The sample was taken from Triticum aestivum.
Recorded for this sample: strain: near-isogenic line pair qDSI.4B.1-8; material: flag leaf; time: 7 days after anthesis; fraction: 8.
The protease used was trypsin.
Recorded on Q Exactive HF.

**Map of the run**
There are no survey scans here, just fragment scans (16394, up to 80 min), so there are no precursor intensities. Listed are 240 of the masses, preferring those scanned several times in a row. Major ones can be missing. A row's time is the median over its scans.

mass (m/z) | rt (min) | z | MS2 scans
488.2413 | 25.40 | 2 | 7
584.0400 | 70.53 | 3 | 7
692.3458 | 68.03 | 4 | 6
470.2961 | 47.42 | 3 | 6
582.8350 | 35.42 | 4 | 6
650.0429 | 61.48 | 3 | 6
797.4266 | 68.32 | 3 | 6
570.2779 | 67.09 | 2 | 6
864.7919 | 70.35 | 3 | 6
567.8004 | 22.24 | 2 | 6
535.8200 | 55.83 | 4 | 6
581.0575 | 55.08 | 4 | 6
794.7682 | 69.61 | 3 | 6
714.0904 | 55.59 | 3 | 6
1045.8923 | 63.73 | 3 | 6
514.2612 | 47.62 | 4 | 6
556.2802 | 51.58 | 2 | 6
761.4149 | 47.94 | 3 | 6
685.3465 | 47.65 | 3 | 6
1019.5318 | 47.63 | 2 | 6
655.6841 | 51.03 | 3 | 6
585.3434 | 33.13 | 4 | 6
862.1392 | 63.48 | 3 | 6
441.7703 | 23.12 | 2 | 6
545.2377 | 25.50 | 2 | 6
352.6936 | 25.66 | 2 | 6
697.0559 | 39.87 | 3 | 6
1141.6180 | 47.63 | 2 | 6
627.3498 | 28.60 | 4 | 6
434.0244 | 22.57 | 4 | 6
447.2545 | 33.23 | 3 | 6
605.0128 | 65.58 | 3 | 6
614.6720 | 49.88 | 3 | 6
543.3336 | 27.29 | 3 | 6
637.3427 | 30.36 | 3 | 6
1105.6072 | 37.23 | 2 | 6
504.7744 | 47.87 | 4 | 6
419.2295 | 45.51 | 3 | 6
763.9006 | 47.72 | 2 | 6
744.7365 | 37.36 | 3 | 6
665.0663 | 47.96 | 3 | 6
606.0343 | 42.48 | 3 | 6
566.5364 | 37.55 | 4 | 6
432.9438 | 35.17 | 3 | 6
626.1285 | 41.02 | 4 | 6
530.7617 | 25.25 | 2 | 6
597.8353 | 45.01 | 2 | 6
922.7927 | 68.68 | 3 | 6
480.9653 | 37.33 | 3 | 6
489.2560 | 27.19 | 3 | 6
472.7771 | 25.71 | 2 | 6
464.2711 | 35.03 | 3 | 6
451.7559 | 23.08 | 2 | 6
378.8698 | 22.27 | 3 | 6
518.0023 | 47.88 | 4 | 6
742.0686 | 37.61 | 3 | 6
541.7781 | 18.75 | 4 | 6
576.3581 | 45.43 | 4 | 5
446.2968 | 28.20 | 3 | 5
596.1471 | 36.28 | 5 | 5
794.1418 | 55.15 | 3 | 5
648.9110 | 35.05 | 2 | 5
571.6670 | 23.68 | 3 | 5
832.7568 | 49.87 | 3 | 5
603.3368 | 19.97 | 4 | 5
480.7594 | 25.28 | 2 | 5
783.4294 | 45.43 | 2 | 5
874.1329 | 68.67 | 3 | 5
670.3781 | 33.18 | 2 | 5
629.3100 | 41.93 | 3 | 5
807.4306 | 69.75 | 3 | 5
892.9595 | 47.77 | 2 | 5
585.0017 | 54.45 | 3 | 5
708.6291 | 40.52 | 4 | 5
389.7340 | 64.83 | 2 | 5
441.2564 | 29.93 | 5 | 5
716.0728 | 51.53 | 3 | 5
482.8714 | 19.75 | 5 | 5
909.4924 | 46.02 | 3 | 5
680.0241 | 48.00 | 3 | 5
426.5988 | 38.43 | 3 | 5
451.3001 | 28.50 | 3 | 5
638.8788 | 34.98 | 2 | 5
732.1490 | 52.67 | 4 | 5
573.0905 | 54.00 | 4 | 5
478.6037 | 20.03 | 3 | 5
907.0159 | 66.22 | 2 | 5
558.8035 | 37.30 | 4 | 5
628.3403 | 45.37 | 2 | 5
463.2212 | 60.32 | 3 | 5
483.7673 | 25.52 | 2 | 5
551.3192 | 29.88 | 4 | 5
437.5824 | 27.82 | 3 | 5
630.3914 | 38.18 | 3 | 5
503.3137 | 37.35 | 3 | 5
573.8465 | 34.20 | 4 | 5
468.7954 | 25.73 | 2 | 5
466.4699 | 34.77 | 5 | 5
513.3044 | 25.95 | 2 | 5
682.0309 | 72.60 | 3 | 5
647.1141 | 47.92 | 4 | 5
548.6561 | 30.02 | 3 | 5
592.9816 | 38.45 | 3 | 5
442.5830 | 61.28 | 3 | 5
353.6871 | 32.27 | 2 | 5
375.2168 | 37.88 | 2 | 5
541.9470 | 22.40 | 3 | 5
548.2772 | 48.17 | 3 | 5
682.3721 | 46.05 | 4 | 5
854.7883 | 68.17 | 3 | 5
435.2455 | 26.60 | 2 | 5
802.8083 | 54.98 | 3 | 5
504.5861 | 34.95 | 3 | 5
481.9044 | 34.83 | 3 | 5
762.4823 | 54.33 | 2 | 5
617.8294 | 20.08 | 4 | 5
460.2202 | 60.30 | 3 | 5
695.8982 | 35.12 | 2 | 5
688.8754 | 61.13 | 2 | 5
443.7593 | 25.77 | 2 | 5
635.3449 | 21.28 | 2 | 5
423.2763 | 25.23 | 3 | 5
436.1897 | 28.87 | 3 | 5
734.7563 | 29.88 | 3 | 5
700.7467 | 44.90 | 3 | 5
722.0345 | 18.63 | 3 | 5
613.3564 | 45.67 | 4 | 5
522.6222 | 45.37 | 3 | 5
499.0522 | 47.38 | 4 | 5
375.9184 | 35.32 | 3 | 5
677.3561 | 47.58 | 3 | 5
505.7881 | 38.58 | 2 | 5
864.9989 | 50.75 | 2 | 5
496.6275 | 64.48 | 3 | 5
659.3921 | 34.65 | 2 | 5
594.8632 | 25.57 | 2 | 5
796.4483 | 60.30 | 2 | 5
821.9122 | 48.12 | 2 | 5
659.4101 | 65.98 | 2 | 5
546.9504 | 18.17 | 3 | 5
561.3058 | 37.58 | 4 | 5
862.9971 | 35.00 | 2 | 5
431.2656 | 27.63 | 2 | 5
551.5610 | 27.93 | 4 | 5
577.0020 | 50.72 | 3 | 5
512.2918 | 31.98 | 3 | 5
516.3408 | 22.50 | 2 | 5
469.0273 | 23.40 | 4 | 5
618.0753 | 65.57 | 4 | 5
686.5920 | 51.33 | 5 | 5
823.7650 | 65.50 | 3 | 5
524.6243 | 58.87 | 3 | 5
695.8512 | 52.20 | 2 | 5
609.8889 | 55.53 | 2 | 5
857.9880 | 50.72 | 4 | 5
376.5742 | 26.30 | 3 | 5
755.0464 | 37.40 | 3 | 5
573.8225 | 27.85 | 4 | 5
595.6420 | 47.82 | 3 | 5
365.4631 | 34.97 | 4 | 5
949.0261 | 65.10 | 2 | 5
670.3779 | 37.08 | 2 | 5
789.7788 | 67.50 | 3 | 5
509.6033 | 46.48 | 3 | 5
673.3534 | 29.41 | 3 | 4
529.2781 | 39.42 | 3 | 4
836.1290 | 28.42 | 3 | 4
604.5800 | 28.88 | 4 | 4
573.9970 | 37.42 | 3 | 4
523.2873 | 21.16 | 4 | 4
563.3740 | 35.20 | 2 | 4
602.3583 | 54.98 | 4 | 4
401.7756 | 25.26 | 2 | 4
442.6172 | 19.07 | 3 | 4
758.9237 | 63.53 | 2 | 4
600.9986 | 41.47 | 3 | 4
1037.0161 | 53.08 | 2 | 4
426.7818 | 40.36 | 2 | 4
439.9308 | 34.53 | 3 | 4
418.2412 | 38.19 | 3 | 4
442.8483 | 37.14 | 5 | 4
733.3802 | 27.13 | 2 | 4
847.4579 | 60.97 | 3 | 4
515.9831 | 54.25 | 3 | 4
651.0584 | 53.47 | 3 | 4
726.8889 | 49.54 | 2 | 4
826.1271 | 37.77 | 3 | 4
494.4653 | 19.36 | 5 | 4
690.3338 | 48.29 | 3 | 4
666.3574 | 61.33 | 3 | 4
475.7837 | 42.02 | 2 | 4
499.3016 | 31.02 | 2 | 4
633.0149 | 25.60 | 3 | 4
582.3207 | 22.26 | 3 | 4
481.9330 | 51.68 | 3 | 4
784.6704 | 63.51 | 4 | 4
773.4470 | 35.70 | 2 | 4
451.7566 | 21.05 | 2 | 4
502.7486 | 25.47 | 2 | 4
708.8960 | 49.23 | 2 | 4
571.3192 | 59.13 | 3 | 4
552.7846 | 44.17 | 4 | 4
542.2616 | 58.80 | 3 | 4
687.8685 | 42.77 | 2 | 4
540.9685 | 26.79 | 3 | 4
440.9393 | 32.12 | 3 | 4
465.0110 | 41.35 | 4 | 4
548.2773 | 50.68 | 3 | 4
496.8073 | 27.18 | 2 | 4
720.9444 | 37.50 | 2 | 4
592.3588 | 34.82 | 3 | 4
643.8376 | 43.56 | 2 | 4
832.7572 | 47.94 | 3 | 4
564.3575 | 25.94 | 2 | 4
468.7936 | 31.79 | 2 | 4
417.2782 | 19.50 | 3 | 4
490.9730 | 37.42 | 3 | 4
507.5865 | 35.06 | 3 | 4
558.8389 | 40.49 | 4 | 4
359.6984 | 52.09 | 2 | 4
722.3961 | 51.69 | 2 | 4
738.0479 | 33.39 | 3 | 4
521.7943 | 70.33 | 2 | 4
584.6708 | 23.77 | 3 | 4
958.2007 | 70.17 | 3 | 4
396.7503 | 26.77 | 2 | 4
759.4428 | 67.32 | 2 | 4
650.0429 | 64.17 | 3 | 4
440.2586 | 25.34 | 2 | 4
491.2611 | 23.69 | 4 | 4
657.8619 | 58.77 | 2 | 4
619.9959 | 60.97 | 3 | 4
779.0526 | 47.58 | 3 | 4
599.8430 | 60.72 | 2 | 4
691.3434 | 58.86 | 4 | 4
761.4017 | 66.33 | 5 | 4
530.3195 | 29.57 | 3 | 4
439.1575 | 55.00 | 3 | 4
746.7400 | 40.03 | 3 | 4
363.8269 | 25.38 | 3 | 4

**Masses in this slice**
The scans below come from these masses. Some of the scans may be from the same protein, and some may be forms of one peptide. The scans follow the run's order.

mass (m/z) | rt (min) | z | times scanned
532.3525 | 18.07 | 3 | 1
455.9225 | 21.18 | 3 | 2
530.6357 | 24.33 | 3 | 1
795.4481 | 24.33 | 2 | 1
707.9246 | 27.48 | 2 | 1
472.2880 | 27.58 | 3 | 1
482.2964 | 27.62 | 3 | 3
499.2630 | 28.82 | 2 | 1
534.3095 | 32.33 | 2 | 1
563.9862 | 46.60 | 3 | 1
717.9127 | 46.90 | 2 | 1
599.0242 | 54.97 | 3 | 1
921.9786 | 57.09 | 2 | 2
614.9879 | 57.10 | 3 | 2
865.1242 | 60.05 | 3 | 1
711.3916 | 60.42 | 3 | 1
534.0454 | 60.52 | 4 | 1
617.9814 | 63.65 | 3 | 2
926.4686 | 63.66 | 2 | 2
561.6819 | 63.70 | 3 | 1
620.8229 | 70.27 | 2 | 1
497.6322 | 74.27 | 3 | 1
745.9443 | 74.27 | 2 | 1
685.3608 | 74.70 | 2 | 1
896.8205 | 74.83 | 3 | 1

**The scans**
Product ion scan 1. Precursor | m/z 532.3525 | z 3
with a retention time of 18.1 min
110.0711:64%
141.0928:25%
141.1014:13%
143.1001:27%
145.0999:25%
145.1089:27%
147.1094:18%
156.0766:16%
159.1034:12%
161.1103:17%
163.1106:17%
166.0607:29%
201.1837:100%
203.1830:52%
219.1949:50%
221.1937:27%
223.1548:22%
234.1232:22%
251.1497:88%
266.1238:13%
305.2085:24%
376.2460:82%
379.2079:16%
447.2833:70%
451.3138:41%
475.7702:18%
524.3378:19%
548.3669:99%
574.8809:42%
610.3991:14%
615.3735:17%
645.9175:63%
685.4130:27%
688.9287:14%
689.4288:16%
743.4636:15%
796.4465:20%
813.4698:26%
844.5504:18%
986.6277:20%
What each peak is: 451.3138 y1+, 548.3669 y2+, 574.8809 y5++, 610.3991 y6++, 376.2460 b1+, 447.2833 b2+, 615.3735 b4+, 524.3378 b5++, 305.2085 tag ion
Interpretation: (+304.21)-AAPAK(+304.21)PK(+304.21)
Probability: 95%
Protein: Chromatin-remodeling complex ATPase (CFC21_039734, A0A9R1JSC2)

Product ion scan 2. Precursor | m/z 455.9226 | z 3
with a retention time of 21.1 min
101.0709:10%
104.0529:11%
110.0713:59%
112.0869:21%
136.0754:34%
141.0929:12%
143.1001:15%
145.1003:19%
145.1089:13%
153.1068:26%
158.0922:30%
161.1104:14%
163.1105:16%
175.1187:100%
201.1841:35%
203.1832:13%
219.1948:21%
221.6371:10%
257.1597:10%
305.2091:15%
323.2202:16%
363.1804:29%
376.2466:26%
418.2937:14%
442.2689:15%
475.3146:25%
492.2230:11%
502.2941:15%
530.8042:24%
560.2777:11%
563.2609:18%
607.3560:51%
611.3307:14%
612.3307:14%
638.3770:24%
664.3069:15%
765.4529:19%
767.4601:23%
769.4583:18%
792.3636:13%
What each peak is: 175.1187 y1+, 363.1804 y3+, 492.2230 y4+, 563.2609 y5+, 664.3069 y6+, 792.3636 y7+, 418.2937 b1+, 502.2941 b6++, 530.8042 b7++, 158.0922 y1-NH3+, 101.0709 imm(Q), 104.0529 imm(M), 112.0869 imm(R-NH3)
Interpretation: (+304.21)-IRQTAEGMR
Probability: 99%
Protein: Photosynthetic NDH subunit of lumenal location 2, chloroplastic (CFC21_060434, A0A9R1GSE9)

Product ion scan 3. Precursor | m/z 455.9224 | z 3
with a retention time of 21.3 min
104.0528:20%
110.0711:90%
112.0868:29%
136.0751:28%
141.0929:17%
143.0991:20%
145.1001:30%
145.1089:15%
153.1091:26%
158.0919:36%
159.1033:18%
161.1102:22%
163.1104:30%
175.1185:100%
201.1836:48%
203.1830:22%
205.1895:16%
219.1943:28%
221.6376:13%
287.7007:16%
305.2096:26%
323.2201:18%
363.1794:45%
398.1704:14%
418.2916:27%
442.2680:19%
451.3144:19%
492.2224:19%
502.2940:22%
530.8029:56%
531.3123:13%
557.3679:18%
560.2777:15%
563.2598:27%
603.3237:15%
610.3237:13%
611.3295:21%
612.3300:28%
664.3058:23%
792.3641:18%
The same precursor as scan 2 and at about the same time. The peaks in common include scan 2's b6++, b7++, y1+, y3+, y4+, y5+, y6+ and y7+.
What each peak is: 175.1185 y1+, 363.1794 y3+, 492.2224 y4+, 563.2598 y5+, 664.3058 y6+, 792.3641 y7+, 418.2916 b1+, 287.7007 b2++, 502.2940 b6++, 530.8029 b7++, 158.0919 y1-NH3+, 557.3679 b2-NH3+, 104.0528 imm(M), 112.0868 imm(R-NH3), 305.2096 tag ion
Interpretation: (+304.21)-IRQTAEGMR
Probability: 99%
Protein: Photosynthetic NDH subunit of lumenal location 2, chloroplastic (CFC21_060434, A0A9R1GSE9)

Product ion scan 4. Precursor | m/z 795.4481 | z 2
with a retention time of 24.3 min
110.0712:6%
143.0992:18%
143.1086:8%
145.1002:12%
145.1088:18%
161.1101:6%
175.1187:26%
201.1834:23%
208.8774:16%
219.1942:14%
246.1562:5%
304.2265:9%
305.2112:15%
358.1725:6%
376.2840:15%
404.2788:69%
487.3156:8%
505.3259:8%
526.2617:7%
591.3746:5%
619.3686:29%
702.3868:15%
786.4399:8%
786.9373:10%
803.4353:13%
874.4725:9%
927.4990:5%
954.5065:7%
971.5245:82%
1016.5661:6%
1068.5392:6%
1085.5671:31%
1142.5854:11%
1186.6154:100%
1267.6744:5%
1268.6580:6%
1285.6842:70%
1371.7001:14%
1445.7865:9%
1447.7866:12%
What each peak is: 175.1187 y1+, 246.1562 y2+, 702.3868 y7+, 803.4353 y8+, 874.4725 y9+, 971.5245 y10+, 1085.5671 y11+, 1186.6154 y12+, 404.2788 b1+, 505.3259 b2+, 619.3686 b3+, 1016.5661 b8+, 954.5065 y10-NH3+, 1068.5392 y11-NH3+, 487.3156 b2-H2O+, 376.2840 a1+, 591.3746 a3+, 786.4399 p-H2O++, 786.9373 p-NH3++, 358.1725 internal TGAQ, 526.2617 internal PATGAQ, 305.2112 tag ion
Interpretation: (+304.21)-VTNPATGAQVTAR
Probability: 99%
Protein: Barwin domain-containing protein (TRAES_3BF040500030CFD_c1, A0A080YUA6)

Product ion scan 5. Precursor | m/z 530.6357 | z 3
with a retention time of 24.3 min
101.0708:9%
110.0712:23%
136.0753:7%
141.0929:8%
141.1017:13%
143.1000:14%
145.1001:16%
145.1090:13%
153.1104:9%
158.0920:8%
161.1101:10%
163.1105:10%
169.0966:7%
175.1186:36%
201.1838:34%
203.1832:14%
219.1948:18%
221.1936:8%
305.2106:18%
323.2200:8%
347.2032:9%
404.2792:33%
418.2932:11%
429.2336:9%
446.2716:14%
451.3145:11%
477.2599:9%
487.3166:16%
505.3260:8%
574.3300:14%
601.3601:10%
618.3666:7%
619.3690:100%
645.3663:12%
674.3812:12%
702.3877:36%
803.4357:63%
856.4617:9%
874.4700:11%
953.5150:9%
The same neutral mass as scan 4, at another charge and at about the same time. The peaks in common include scan 4's b1+, b2+, b3+, y1+, y7+, y8+ and y9+.
What each peak is: 175.1186 y1+, 347.2032 y3+, 446.2716 y4+, 574.3300 y5+, 645.3663 y6+, 702.3877 y7+, 803.4357 y8+, 874.4700 y9+, 404.2792 b1+, 505.3260 b2+, 619.3690 b3+, 158.0920 y1-NH3+, 856.4617 y9-H2O+, 953.5150 y10-H2O+, 477.2599 y10-H2O++, 487.3166 b2-H2O+, 601.3601 b3-H2O+, 141.1017 internal PA-CO, 169.0966 internal PA, 101.0708 imm(Q), 305.2106 tag ion
Interpretation: (+304.21)-VTNPATGAQVTAR
Probability: 99%
Protein: Barwin domain-containing protein (TRAES_3BF040500030CFD_c1, A0A080YUA6)

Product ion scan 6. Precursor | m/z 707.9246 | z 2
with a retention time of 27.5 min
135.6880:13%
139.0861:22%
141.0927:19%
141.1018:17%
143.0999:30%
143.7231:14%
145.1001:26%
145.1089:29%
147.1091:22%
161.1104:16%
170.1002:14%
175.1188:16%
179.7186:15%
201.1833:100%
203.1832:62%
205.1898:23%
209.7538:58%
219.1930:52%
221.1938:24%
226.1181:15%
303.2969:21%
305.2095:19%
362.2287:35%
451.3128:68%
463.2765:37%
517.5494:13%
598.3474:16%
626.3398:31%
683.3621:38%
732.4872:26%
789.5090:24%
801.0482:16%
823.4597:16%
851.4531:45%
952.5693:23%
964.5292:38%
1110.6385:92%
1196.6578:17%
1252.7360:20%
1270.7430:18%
What each peak is: 451.3128 y1+, 732.4872 y4+, 789.5090 y5+, 952.5693 y6+, 362.2287 b1+, 463.2765 b2+, 626.3398 b3+, 683.3621 b4+, 851.4531 b6+, 964.5292 b7+, 598.3474 a3+, 823.4597 a6+, 226.1181 internal GPA, 305.2095 tag ion
Interpretation: (+304.21)-GTYGPAIK(+304.21)
Probability: 99%
Protein: Amine oxidase domain-containing protein (CFC21_074902, A0A9R1KWR7)

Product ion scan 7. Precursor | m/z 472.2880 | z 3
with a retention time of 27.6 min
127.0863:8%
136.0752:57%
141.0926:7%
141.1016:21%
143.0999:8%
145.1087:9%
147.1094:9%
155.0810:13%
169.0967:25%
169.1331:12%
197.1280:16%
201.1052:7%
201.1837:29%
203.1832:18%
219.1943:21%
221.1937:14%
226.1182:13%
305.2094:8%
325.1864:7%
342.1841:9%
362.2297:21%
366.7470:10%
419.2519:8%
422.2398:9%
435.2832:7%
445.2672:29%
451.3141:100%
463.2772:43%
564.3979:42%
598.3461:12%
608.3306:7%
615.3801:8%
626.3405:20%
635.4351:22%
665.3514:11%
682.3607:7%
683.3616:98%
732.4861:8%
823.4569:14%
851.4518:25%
Same neutral mass as scan 6, at another charge and at about the same time. Shared peaks include scan 6's b1+, b2+, b3+, b4+, b6+, y1+ and y4+.
What each peak is: 451.3141 y1+, 564.3979 y2+, 635.4351 y3+, 732.4861 y4+, 366.7470 y4++, 362.2297 b1+, 463.2772 b2+, 626.3405 b3+, 683.3616 b4+, 851.4518 b6+, 445.2672 b2-H2O+, 608.3306 b3-H2O+, 665.3514 b4-H2O+, 435.2832 a2+, 598.3461 a3+, 823.4569 a6+, 127.0863 internal GP-CO, 141.1016 internal PA-CO, 155.0810 internal GP, 169.0967 internal PA, 226.1182 internal GPA, 136.0752 imm(Y), 305.2094 tag ion
Interpretation: (+304.21)-GTYGPAIK(+304.21)
Probability: 99%
Protein: Amine oxidase domain-containing protein (CFC21_074902, A0A9R1KWR7)

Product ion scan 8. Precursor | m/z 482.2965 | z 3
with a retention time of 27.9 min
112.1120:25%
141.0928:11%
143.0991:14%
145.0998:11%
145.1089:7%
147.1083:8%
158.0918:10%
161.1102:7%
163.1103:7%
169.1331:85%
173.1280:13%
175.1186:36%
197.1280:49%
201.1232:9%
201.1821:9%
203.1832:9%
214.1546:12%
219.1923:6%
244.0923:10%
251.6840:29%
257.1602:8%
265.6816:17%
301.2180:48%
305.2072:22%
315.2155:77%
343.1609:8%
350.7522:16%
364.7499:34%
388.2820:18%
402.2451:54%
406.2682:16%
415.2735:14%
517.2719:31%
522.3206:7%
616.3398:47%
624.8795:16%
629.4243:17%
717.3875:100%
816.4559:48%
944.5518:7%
What each peak is: none
Interpretation: unassigned

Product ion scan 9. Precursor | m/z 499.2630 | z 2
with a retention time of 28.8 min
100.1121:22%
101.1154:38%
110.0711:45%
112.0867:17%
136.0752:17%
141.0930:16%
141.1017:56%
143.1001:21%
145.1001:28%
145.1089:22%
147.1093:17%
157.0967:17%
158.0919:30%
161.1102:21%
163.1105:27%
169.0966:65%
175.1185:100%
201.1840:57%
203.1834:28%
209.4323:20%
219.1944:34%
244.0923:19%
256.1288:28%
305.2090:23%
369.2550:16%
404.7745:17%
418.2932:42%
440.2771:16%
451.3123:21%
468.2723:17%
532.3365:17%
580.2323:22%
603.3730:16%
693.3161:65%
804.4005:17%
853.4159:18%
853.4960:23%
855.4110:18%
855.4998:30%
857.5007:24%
What each peak is: 532.3365 b3+, 603.3730 b4+, 112.0867 imm(R-NH3)
Interpretation: (+304.21)-VGAAARC(+45.99)
Probability: 20%
Runners-up: (+304.21)-LGGC(+45.99)AAR (prob. 5%); something unlisted (prob. 75%)
Protein: Amine oxidase domain-containing protein (CFC21_074902, A0A9R1KWR7), if the peptide is right

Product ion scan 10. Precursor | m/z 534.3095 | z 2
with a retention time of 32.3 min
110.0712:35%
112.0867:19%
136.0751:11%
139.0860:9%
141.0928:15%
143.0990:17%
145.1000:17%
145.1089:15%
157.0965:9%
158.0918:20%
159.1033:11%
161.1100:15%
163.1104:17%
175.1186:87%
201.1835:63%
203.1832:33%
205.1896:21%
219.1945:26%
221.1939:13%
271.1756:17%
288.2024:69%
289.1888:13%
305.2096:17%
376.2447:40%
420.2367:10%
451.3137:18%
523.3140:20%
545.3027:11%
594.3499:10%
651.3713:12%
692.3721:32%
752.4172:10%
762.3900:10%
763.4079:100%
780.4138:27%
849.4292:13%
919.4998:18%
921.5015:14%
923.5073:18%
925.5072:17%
What each peak is: 175.1186 y1+, 288.2024 y2+, 545.3027 y5+, 692.3721 y6+, 376.2447 b1+, 523.3140 b2+, 594.3499 b3+, 651.3713 b4+, 780.4138 b5+, 158.0918 y1-NH3+, 271.1756 y2-NH3+, 762.3900 b5-H2O+, 752.4172 a5+, 112.0867 imm(R-NH3), 305.2096 tag ion
Interpretation: (+304.21)-AFAGELR
Probability: 99%
Protein: DJ-1/PfpI domain-containing protein (CFC21_104602, A0A9R1N7M7)

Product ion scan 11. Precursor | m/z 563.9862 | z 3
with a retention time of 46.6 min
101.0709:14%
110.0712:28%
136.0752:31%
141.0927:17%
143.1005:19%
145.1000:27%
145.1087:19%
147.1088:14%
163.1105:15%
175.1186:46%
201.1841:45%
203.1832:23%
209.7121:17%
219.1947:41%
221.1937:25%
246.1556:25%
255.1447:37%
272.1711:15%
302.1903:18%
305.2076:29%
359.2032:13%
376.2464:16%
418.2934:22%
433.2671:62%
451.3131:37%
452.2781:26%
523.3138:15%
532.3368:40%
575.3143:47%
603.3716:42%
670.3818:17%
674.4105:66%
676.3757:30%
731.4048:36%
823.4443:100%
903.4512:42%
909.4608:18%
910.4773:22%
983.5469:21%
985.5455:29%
What each peak is: 175.1186 y1+, 246.1556 y2+, 575.3143 y5+, 731.4048 y7+, 903.4512 y9+, 433.2671 b1+, 532.3368 b2+, 603.3716 b3+, 674.4105 b4+, 101.0709 imm(Q)
Interpretation: (+304.21)-QVAALGDGVSLEAR
Probability: 99%
Protein: Coiled-coil domain-containing protein SCD2 (LOC123080391, A0A3B6H464)

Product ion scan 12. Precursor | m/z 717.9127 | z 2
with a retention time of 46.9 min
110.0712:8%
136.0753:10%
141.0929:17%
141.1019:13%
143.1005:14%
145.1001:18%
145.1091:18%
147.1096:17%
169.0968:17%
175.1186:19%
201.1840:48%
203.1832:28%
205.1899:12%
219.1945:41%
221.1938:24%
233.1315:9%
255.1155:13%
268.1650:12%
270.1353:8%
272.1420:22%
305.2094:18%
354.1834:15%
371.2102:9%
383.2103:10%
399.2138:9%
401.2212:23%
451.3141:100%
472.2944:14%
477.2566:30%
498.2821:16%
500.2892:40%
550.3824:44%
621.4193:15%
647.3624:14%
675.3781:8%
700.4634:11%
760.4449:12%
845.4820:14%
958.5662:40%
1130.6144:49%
What each peak is: 175.1186 y1+, 675.3781 y7+, 845.4820 y9+, 958.5662 y10+, 477.2566 b2+, 647.3624 b4+, 760.4449 b5+, 305.2094 tag ion
Interpretation: (+304.21)-GDLGILSTAAGR
Probability: 90%
Protein: Amine oxidase domain-containing protein (CFC21_074902, A0A9R1KWR7)

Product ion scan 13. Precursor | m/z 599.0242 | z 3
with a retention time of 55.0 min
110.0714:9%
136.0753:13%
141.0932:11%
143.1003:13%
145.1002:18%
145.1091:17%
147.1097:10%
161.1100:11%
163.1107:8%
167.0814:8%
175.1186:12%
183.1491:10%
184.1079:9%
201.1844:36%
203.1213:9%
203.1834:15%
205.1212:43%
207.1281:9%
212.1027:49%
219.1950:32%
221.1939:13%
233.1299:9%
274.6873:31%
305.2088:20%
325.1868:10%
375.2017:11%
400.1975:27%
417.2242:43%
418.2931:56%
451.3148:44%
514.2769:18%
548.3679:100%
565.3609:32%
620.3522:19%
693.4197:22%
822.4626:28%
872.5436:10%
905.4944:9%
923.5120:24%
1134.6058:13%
What each peak is: 451.3148 y1+, 548.3679 y2+, 274.6873 y2++, 872.5436 y5+, 418.2931 b1+, 565.3609 b2+, 693.4197 b3+, 822.4626 b4+, 923.5120 b5+, 1134.6058 b7+, 905.4944 b5-H2O+, 184.1079 internal PN-CO, 212.1027 internal PN, 325.1868 internal PNL, 305.2088 tag ion
Interpretation: (+304.21)-IFQETPNLPK(+304.21)
Probability: 99%
Protein: Uncharacterized protein (LOC123086755, A0A3B6HZC2)

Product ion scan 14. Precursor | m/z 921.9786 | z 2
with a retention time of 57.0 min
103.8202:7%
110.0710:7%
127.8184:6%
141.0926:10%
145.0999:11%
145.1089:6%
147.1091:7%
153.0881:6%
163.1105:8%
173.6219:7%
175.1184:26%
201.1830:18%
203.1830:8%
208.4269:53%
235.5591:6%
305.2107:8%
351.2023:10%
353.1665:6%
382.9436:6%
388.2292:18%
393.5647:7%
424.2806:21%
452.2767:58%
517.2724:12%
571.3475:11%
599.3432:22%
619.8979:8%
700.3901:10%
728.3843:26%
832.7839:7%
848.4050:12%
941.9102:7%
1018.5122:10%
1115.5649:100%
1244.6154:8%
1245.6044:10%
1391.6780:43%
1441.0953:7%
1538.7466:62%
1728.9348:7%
What each peak is: 175.1184 y1+, 388.2292 y4+, 517.2724 y5+, 848.4050 y8+, 1018.5122 y10+, 1115.5649 y11+, 1244.6154 y12+, 1391.6780 y13+, 452.2767 b1+, 599.3432 b2+, 728.3843 b3+, 424.2806 a1+, 571.3475 a2+, 700.3901 a3+, 305.2107 tag ion
Interpretation: (+304.21)-FFEPGLTTEEAAAR
Probability: 99%
Protein: Photosynthetic NDH subunit of lumenal location 2, chloroplastic (CFC21_060434, A0A9R1GSE9)

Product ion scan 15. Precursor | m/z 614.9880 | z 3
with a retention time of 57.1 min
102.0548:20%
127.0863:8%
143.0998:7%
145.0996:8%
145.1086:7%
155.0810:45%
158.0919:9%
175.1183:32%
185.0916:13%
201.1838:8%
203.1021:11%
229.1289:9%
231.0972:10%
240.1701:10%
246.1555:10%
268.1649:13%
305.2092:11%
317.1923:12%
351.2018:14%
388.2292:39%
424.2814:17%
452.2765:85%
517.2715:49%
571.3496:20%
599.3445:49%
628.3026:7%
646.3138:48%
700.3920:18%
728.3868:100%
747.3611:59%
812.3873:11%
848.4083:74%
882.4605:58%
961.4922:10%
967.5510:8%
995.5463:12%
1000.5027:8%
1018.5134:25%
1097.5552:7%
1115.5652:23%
Same neutral mass as scan 14, at another charge and at about the same time. Recurring here: that scan's b2+, b3+, y1+, y4+, y5+, y8+, y10+ and y11+.
What each peak is: 175.1183 y1+, 246.1555 y2+, 317.1923 y3+, 388.2292 y4+, 517.2715 y5+, 646.3138 y6+, 747.3611 y7+, 848.4083 y8+, 961.4922 y9+, 1018.5134 y10+, 1115.5652 y11+, 452.2765 b1+, 599.3445 b2+, 728.3868 b3+, 882.4605 b5+, 995.5463 b6+, 158.0919 y1-NH3+, 229.1289 y2-NH3+, 628.3026 y6-H2O+, 1000.5027 y10-H2O+, 1097.5552 y11-H2O+, 424.2814 a1+, 571.3496 a2+, 700.3920 a3+, 967.5510 a6+, 127.0863 internal PG-CO, 155.0810 internal PG, 185.0916 internal TT-H2O, 203.1021 internal TT, 231.0972 internal TE, 268.1649 internal PGL, 102.0548 imm(E), 305.2092 tag ion
Interpretation: (+304.21)-FFEPGLTTEEAAAR
Probability: 99%
Protein: Photosynthetic NDH subunit of lumenal location 2, chloroplastic (CFC21_060434, A0A9R1GSE9)

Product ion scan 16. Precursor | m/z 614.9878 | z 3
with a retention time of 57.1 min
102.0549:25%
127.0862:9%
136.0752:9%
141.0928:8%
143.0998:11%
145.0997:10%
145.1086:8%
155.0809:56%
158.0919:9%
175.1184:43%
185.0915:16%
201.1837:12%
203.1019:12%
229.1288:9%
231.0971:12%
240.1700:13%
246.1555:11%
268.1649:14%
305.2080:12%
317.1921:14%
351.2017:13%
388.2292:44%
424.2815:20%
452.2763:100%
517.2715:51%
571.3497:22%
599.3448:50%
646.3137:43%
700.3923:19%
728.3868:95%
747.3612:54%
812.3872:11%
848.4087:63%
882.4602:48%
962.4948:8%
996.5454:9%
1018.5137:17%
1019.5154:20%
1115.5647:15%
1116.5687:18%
Same precursor as scan 15 and at about the same time. Recurring here: that scan's y3+, y4+, y5+, y6+, y7+, y8+, y10+ and y11+.
What each peak is: 175.1184 y1+, 246.1555 y2+, 317.1921 y3+, 388.2292 y4+, 517.2715 y5+, 646.3137 y6+, 747.3612 y7+, 848.4087 y8+, 1018.5137 y10+, 1115.5647 y11+, 452.2763 b1+, 599.3448 b2+, 728.3868 b3+, 882.4602 b5+, 158.0919 y1-NH3+, 229.1288 y2-NH3+, 424.2815 a1+, 571.3497 a2+, 700.3923 a3+, 127.0862 internal PG-CO, 155.0809 internal PG, 185.0915 internal TT-H2O, 203.1019 internal TT, 231.0971 internal TE, 268.1649 internal PGL, 102.0549 imm(E), 1019.5154 y10+ iso1, 1116.5687 y11+ iso1
Interpretation: (+304.21)-FFEPGLTTEEAAAR
Probability: 99%
Protein: Photosynthetic NDH subunit of lumenal location 2, chloroplastic (CFC21_060434, A0A9R1GSE9)

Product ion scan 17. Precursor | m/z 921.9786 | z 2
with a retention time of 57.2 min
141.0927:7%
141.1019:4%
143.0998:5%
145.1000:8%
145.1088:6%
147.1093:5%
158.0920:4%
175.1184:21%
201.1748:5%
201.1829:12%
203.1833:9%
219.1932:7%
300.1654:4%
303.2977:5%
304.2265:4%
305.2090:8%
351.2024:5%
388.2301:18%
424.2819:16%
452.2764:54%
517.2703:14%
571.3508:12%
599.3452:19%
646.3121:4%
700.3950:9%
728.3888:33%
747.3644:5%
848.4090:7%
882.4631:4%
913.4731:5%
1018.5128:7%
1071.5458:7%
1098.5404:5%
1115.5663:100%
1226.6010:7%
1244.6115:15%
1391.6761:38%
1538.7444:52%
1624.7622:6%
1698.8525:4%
Same precursor as scan 14 and at about the same time. The peaks in common include that scan's y1+, y4+, y5+, y8+, y10+, y11+, y12+ and y13+.
What each peak is: 175.1184 y1+, 388.2301 y4+, 517.2703 y5+, 646.3121 y6+, 747.3644 y7+, 848.4090 y8+, 1018.5128 y10+, 1115.5663 y11+, 1244.6115 y12+, 1391.6761 y13+, 452.2764 b1+, 599.3452 b2+, 728.3888 b3+, 882.4631 b5+, 158.0920 y1-NH3+, 300.1654 y3-NH3+, 1098.5404 y11-NH3+, 1226.6010 y12-H2O+, 424.2819 a1+, 571.3508 a2+, 700.3950 a3+, 913.4731 p-NH3++, 305.2090 tag ion
Interpretation: (+304.21)-FFEPGLTTEEAAAR
Probability: 99%
Protein: Photosynthetic NDH subunit of lumenal location 2, chloroplastic (CFC21_060434, A0A9R1GSE9)

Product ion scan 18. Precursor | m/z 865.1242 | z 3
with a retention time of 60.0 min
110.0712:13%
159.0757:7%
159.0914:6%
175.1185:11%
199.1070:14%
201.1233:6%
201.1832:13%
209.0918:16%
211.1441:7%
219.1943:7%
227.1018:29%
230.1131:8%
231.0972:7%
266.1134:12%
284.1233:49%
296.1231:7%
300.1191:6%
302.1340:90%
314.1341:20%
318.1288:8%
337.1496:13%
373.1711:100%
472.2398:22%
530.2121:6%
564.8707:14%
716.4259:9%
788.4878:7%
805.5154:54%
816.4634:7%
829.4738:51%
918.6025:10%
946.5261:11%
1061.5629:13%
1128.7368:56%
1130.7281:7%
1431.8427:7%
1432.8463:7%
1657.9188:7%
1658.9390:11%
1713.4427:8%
What each peak is: 175.1185 y1+, 805.5154 y4+, 918.6025 y5+, 1128.7368 y7+, 564.8707 y7++, 1431.8427 y10+, 716.4259 y10++, 829.4738 y12++, 946.5261 y14++, 1061.5629 y16++, 302.1340 b3+, 373.1711 b4+, 472.2398 b5+, 788.4878 y4-NH3+, 227.1018 b2-H2O+, 284.1233 b3-H2O+, 159.0757 internal TG, 199.1070 internal PT, 201.1233 internal VT, 211.1441 internal PL, 230.1131 internal TGA, 231.0972 internal TE, 296.1231 internal PES-H2O, 300.1191 internal TES-H2O, 314.1341 internal PES, 318.1288 internal TES, 530.2121 internal PESSE, 1432.8463 y10+ iso1
Interpretation: (+42.01)-TTGAVTESFPESSEPLLPTK(+304.21)R
Probability: 99%
Protein: Amino acid transporter transmembrane domain-containing protein (LOC123157144, A0A3B6SC24)

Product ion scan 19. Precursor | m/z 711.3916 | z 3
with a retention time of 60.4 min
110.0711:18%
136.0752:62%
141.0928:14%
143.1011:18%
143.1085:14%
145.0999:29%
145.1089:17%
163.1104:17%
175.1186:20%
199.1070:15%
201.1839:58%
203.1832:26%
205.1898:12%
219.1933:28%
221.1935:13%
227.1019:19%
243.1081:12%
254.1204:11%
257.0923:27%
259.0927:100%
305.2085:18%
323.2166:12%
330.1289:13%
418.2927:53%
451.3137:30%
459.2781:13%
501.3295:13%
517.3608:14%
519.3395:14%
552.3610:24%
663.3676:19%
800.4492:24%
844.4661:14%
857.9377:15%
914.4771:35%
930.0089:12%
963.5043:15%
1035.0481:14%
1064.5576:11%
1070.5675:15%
What each peak is: 451.3137 y1+, 459.2781 y4++, 857.9377 y11++, 418.2927 b1+, 517.3608 b2+, 136.0752 imm(Y), 305.2085 tag ion
Interpretation: (+304.21)-LVEGSYFDRFYK(+304.21)
Probability: 90%
Protein: Ubiquitin carboxyl-terminal hydrolase (CFC21_088705, A0A9R1IL37)

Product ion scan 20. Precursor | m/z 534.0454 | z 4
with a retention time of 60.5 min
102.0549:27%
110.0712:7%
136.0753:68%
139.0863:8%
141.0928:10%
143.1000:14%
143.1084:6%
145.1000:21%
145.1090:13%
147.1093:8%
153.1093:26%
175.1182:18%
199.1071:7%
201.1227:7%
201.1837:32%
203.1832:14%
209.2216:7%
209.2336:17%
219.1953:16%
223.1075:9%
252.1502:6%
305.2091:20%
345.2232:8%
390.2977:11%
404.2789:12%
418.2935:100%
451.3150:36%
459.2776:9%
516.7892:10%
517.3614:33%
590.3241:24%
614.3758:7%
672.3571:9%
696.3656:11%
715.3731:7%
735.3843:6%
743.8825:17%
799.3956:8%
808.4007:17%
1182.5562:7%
What each peak is: 451.3150 y1+, 614.3758 y2+, 459.2776 y4++, 516.7892 y5++, 590.3241 y6++, 715.3731 y8++, 743.8825 y9++, 808.4007 y10++, 418.2935 b1+, 517.3614 b2+, 799.3956 y10-H2O++, 390.2977 a1+, 102.0549 imm(E), 136.0753 imm(Y), 305.2091 tag ion
Interpretation: (+304.21)-LVEGSYFDRFYK(+304.21) as its M+1 isotope
Probability: 99%
Protein: Ubiquitin carboxyl-terminal hydrolase (CFC21_088705, A0A9R1IL37)

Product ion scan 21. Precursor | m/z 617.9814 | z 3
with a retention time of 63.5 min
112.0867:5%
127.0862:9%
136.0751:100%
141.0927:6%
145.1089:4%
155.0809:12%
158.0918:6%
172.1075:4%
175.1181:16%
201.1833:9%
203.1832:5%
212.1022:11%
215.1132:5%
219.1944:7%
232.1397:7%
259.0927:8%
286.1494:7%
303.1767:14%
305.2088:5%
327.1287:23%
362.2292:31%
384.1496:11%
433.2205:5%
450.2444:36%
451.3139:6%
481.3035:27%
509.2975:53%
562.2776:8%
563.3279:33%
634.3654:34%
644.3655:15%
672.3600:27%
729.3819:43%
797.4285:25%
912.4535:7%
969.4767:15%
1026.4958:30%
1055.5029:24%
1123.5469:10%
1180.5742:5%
What each peak is: 175.1181 y1+, 232.1397 y2+, 303.1767 y3+, 450.2444 y4+, 563.3279 y5+, 634.3654 y6+, 797.4285 y7+, 912.4535 y8+, 969.4767 y9+, 1026.4958 y10+, 1123.5469 y11+, 562.2776 y11++, 1180.5742 y12+, 362.2292 b1+, 509.2975 b2+, 672.3600 b3+, 729.3819 b4+, 1055.5029 b8+, 158.0918 y1-NH3+, 215.1132 y2-NH3+, 286.1494 y3-NH3+, 433.2205 y4-NH3+, 481.3035 a2+, 644.3655 a3+, 127.0862 internal GP-CO, 155.0809 internal GP, 212.1022 internal GPG, 327.1287 internal PGGD, 112.0867 imm(R-NH3), 136.0751 imm(Y), 305.2088 tag ion
Interpretation: (+304.21)-GFYGPGGDYALFAGR
Probability: 99%
Protein: Cytochrome b5 heme-binding domain-containing protein (CFC21_084962, A0A9R1MW61)

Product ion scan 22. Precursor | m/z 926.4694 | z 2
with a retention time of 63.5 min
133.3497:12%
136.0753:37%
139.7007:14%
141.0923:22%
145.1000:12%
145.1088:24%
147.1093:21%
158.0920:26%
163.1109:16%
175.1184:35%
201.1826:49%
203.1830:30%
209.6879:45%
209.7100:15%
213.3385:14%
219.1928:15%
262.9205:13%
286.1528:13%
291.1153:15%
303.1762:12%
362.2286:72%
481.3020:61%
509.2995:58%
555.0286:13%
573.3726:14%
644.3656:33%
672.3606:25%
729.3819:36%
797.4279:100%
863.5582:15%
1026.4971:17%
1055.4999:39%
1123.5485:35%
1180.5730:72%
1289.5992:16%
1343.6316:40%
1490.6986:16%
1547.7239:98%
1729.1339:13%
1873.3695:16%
The same neutral mass as scan 21, at another charge and at about the same time. Shared peaks include that scan's b4+, b8+, y1+, y3+, y7+, y10+, y11+ and y12+.
What each peak is: 175.1184 y1+, 303.1762 y3+, 797.4279 y7+, 1026.4971 y10+, 1123.5485 y11+, 1180.5730 y12+, 1343.6316 y13+, 1490.6986 y14+, 362.2286 b1+, 509.2995 b2+, 672.3606 b3+, 729.3819 b4+, 1055.4999 b8+, 1289.5992 b10+, 158.0920 y1-NH3+, 286.1528 y3-NH3+, 481.3020 a2+, 644.3656 a3+, 136.0753 imm(Y)
Interpretation: (+304.21)-GFYGPGGDYALFAGR
Probability: 99%
Protein: Cytochrome b5 heme-binding domain-containing protein (CFC21_084962, A0A9R1MW61)

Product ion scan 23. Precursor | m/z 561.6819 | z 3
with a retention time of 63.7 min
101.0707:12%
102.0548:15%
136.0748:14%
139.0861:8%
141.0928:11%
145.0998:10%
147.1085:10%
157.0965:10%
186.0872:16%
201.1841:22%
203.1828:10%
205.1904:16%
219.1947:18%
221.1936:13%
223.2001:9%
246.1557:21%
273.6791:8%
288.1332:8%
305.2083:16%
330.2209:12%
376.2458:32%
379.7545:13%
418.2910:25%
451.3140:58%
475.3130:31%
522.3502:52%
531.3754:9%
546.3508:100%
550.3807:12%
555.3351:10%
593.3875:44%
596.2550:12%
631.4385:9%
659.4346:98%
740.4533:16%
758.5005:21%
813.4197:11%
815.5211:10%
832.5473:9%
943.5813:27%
What each peak is: 451.3140 y1+, 522.3502 y2+, 593.3875 y3+, 740.4533 y4+, 376.2458 b1+, 475.3130 b2+, 546.3508 b3+, 659.4346 b4+, 758.5005 b5+, 815.5211 b6+, 943.5813 b7+, 631.4385 a4+, 157.0965 internal VG, 186.0872 internal GQ, 101.0707 imm(Q), 305.2083 tag ion
Interpretation: (+304.21)-AVALVGQFAAK(+304.21)
Probability: 99%
Protein: DJ-1/PfpI domain-containing protein (CFC21_104602, A0A9R1N7M7)

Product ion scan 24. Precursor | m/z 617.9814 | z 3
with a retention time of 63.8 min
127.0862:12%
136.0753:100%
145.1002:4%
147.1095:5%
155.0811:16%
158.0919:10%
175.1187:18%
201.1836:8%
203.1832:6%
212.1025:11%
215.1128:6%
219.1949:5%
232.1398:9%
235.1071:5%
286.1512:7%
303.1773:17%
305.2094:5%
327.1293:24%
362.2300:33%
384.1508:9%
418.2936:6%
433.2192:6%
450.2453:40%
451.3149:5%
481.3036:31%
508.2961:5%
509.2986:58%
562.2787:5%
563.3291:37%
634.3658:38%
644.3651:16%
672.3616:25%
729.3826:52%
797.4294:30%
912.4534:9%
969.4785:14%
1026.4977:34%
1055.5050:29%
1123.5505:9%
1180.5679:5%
The same precursor as scan 21 and at about the same time. Shared peaks include that scan's y6+, y7+, y8+, y9+, y10+, y11+, y11++ and y12+.
What each peak is: 175.1187 y1+, 232.1398 y2+, 303.1773 y3+, 450.2453 y4+, 563.3291 y5+, 634.3658 y6+, 797.4294 y7+, 912.4534 y8+, 969.4785 y9+, 1026.4977 y10+, 1123.5505 y11+, 562.2787 y11++, 1180.5679 y12+, 362.2300 b1+, 509.2986 b2+, 672.3616 b3+, 729.3826 b4+, 1055.5050 b8+, 158.0919 y1-NH3+, 215.1128 y2-NH3+, 286.1512 y3-NH3+, 433.2192 y4-NH3+, 481.3036 a2+, 644.3651 a3+, 127.0862 internal GP-CO, 155.0811 internal GP, 212.1025 internal GPG, 235.1071 internal YA, 327.1293 internal PGGD, 136.0753 imm(Y), 305.2094 tag ion
Interpretation: (+304.21)-GFYGPGGDYALFAGR
Probability: 99%
Protein: Cytochrome b5 heme-binding domain-containing protein (CFC21_084962, A0A9R1MW61)

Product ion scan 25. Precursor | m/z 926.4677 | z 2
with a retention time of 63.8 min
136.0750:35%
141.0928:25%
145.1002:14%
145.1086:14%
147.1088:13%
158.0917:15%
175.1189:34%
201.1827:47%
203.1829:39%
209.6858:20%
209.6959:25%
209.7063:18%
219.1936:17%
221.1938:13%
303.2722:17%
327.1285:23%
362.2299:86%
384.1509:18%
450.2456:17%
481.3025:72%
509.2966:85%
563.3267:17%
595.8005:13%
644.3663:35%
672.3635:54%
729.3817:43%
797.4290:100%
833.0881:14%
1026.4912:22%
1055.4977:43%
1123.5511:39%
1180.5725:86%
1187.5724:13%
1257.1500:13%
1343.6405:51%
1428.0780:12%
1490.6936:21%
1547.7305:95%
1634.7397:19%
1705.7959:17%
The same neutral mass as scan 21, in a different charge state and at about the same time. Shared peaks include scan 21's b8+, y1+, y4+, y5+, y7+, y10+, y11+ and y12+.
What each peak is: 175.1189 y1+, 450.2456 y4+, 563.3267 y5+, 797.4290 y7+, 1026.4912 y10+, 1123.5511 y11+, 1180.5725 y12+, 1343.6405 y13+, 1490.6936 y14+, 362.2299 b1+, 509.2966 b2+, 672.3635 b3+, 729.3817 b4+, 1055.4977 b8+, 158.0917 y1-NH3+, 481.3025 a2+, 644.3663 a3+, 327.1285 internal PGGD, 136.0750 imm(Y)
Interpretation: (+304.21)-GFYGPGGDYALFAGR
Probability: 99%
Protein: Cytochrome b5 heme-binding domain-containing protein (CFC21_084962, A0A9R1MW61)

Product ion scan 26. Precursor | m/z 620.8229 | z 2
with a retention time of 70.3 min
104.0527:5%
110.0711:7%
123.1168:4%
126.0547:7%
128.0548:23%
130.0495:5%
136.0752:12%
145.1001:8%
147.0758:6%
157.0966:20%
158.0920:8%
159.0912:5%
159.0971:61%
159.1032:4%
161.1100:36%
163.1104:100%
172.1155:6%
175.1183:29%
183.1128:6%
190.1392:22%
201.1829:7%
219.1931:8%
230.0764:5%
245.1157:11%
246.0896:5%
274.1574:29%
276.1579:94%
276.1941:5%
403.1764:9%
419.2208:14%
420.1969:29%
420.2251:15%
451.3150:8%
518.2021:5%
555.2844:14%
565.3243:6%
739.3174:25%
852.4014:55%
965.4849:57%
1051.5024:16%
What each peak is: none
Interpretation: not identified

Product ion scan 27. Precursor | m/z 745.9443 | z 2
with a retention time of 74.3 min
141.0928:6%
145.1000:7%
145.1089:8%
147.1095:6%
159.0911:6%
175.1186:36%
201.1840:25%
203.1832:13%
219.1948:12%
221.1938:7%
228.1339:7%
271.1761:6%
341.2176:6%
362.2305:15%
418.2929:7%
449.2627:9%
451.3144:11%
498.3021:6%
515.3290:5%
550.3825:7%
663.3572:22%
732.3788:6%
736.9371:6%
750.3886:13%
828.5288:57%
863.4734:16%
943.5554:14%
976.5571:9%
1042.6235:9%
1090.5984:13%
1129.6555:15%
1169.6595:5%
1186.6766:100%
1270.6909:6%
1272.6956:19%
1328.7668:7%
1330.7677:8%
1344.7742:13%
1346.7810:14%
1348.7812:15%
What each peak is: 175.1186 y1+, 515.3290 y4+, 828.5288 y7+, 943.5554 y8+, 1042.6235 y9+, 1129.6555 y10+, 362.2305 b1+, 449.2627 b2+, 663.3572 b4+, 750.3886 b5+, 863.4734 b6+, 976.5571 b7+, 1090.5984 b8+, 271.1761 y2-NH3+, 498.3021 y4-NH3+, 732.3788 b5-H2O+, 1186.6766 b9-NH3+, 736.9371 p-H2O++, 228.1339 internal LN, 341.2176 internal LLN
Interpretation: (+304.21)-GSVDSLLNLLR
Probability: 99%
Protein: Rho termination factor-like N-terminal domain-containing protein (CFC21_085197, A0A9R1ICR8)

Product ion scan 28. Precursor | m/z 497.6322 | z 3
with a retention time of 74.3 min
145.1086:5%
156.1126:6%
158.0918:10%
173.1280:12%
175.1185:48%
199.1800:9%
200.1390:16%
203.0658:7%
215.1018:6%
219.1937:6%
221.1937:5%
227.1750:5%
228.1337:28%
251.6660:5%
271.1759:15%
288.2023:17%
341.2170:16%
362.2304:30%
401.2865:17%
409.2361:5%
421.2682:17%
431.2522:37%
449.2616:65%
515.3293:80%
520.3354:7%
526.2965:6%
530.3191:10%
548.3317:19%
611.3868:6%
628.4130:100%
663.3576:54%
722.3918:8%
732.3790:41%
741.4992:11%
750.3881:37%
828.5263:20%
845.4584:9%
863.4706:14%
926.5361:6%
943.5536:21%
Same neutral mass as scan 27, at another charge and at about the same time. The peaks in common include that scan's b2+, b4+, b5+, b6+, y1+, y4+, y7+ and y8+.
What each peak is: 175.1185 y1+, 288.2023 y2+, 401.2865 y3+, 515.3293 y4+, 628.4130 y5+, 741.4992 y6+, 828.5263 y7+, 943.5536 y8+, 362.2304 b1+, 449.2616 b2+, 548.3317 b3+, 663.3576 b4+, 750.3881 b5+, 863.4706 b6+, 158.0918 y1-NH3+, 271.1759 y2-NH3+, 611.3868 y5-NH3+, 926.5361 y8-NH3+, 431.2522 b2-H2O+, 530.3191 b3-H2O+, 732.3790 b5-H2O+, 845.4584 b6-H2O+, 421.2682 a2+, 520.3354 a3+, 722.3918 a5+, 199.1800 internal LL-CO, 200.1390 internal LN-CO, 203.0658 internal DS, 215.1018 internal VD, 227.1750 internal LL, 228.1337 internal LN, 341.2170 internal LLN
Interpretation: (+304.21)-GSVDSLLNLLR
Probability: 99%
Protein: Rho termination factor-like N-terminal domain-containing protein (CFC21_085197, A0A9R1ICR8)

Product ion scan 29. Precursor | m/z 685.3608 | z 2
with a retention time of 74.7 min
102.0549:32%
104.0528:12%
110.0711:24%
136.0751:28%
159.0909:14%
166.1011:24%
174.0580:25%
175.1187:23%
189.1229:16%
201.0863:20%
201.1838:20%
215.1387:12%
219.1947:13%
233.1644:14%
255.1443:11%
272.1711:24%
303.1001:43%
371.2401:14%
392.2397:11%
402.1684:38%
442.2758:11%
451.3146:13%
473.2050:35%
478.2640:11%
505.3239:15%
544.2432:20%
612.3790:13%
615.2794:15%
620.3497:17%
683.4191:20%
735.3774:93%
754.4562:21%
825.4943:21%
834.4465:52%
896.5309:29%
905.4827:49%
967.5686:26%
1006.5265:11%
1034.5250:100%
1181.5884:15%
What each peak is: 189.1229 y2+, 392.2397 b1+, 505.3239 b2+, 620.3497 b3+, 735.3774 b4+, 834.4465 b5+, 905.4827 b6+, 1034.5250 b7+, 1181.5884 b8+, 1006.5265 a7+, 102.0549 imm(E)
Interpretation: (+304.21)-SLDDVAEFLG
Probability: 99%
Protein: Photosynthetic NDH subunit of lumenal location 2, chloroplastic (CFC21_060434, A0A9R1GSE9)

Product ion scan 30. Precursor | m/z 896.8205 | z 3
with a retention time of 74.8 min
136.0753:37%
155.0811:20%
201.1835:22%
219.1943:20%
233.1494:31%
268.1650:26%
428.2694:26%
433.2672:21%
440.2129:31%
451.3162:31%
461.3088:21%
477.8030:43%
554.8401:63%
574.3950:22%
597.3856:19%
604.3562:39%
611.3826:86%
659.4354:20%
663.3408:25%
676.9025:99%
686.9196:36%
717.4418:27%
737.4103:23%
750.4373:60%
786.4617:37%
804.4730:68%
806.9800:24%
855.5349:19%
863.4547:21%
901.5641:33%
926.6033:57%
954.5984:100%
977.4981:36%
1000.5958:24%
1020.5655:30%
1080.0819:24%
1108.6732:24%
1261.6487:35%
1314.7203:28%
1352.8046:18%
What each peak is: 663.3408 y6+, 863.4547 y8+, 977.4981 y9+, 1261.6487 y12+, 604.3562 b3+, 717.4418 b4+, 804.4730 b5+, 1000.5958 b7+, 1314.7203 b10+, 786.4617 b5-H2O+, 440.2129 internal PVQD
Interpretation: (+304.21)-ALDLSPVQDALGNLNSLTTAQSR
Probability: 90%
Protein: Protein CHLORORESPIRATORY REDUCTION 6, chloroplastic (CFC21_029934, A0A9R1JG56)

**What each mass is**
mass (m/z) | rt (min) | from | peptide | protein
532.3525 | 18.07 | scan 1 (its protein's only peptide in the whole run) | (+304.21)-AAPAK(+304.21)PK(+304.21) | Chromatin-remodeling complex ATPase (A0A9R1JSC2) (rests on one peptide)
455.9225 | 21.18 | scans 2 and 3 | (+304.21)-IRQTAEGMR | Photosynthetic NDH subunit of lumenal location 2, chloroplastic (A0A9R1GSE9)
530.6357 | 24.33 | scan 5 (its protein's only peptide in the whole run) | (+304.21)-VTNPATGAQVTAR | Barwin domain-containing protein (A0A080YUA6) (rests on one peptide)
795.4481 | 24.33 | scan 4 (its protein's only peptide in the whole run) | (+304.21)-VTNPATGAQVTAR | Barwin domain-containing protein (A0A080YUA6) (rests on one peptide)
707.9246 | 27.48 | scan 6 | (+304.21)-GTYGPAIK(+304.21) | Amine oxidase domain-containing protein (A0A9R1KWR7)
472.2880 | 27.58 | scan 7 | (+304.21)-GTYGPAIK(+304.21) | Amine oxidase domain-containing protein (A0A9R1KWR7)
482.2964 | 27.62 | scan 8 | no label | -
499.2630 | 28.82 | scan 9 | (+304.21)-VGAAARC(+45.99) (only a guess) | Amine oxidase domain-containing protein (A0A9R1KWR7), if the peptide is right
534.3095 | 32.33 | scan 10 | (+304.21)-AFAGELR | DJ-1/PfpI domain-containing protein (A0A9R1N7M7)
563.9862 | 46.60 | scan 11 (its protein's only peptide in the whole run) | (+304.21)-QVAALGDGVSLEAR | Coiled-coil domain-containing protein SCD2 (A0A3B6H464) (rests on one peptide)
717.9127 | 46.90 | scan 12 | (+304.21)-GDLGILSTAAGR | Amine oxidase domain-containing protein (A0A9R1KWR7)
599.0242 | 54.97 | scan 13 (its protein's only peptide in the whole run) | (+304.21)-IFQETPNLPK(+304.21) | Uncharacterized protein (A0A3B6HZC2) (rests on one peptide)
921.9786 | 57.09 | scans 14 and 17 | (+304.21)-FFEPGLTTEEAAAR | Photosynthetic NDH subunit of lumenal location 2, chloroplastic (A0A9R1GSE9)
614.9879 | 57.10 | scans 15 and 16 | (+304.21)-FFEPGLTTEEAAAR | Photosynthetic NDH subunit of lumenal location 2, chloroplastic (A0A9R1GSE9)
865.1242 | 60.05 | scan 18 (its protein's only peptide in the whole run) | (+42.01)-TTGAVTESFPESSEPLLPTK(+304.21)R | Amino acid transporter transmembrane domain-containing protein (A0A3B6SC24) (rests on one peptide)
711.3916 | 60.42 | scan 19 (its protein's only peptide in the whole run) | (+304.21)-LVEGSYFDRFYK(+304.21) | Ubiquitin carboxyl-terminal hydrolase (A0A9R1IL37) (rests on one peptide)
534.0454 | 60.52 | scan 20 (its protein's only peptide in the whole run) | (+304.21)-LVEGSYFDRFYK(+304.21) as its M+1 isotope | Ubiquitin carboxyl-terminal hydrolase (A0A9R1IL37) (rests on one peptide)
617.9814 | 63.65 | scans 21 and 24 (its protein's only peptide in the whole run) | (+304.21)-GFYGPGGDYALFAGR | Cytochrome b5 heme-binding domain-containing protein (A0A9R1MW61) (rests on one peptide)
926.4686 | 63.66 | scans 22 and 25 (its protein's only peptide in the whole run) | (+304.21)-GFYGPGGDYALFAGR | Cytochrome b5 heme-binding domain-containing protein (A0A9R1MW61) (rests on one peptide)
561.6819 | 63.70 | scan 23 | (+304.21)-AVALVGQFAAK(+304.21) | DJ-1/PfpI domain-containing protein (A0A9R1N7M7)
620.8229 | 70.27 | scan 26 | no label | -
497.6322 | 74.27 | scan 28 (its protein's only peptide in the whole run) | (+304.21)-GSVDSLLNLLR | Rho termination factor-like N-terminal domain-containing protein (A0A9R1ICR8) (rests on one peptide)
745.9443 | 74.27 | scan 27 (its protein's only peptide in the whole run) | (+304.21)-GSVDSLLNLLR | Rho termination factor-like N-terminal domain-containing protein (A0A9R1ICR8) (rests on one peptide)
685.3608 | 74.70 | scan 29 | (+304.21)-SLDDVAEFLG | Photosynthetic NDH subunit of lumenal location 2, chloroplastic (A0A9R1GSE9)
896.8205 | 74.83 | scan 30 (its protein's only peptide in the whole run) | (+304.21)-ALDLSPVQDALGNLNSLTTAQSR | Protein CHLORORESPIRATORY REDUCTION 6, chloroplastic (A0A9R1JG56) (rests on one peptide)

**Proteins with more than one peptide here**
- Scans 2, 3, 14, 15, 16, 17 and 29: 3 peptides of Photosynthetic NDH subunit of lumenal location 2, chloroplastic (CFC21_060434, A0A9R1GSE9). These scans cover residues 105-127 and 207-216 of its 216 residues.
- Scans 6, 7 and 12: 2 peptides of Amine oxidase domain-containing protein (CFC21_074902, A0A9R1KWR7). These scans cover residues 209-220 and 520-527 of its 585 residues. Scan 9 may belong here too.
- Scans 10 and 23: 2 peptides of DJ-1/PfpI domain-containing protein (CFC21_104602, A0A9R1N7M7). These scans cover residues 110-116 and 302-312 of its 392 residues.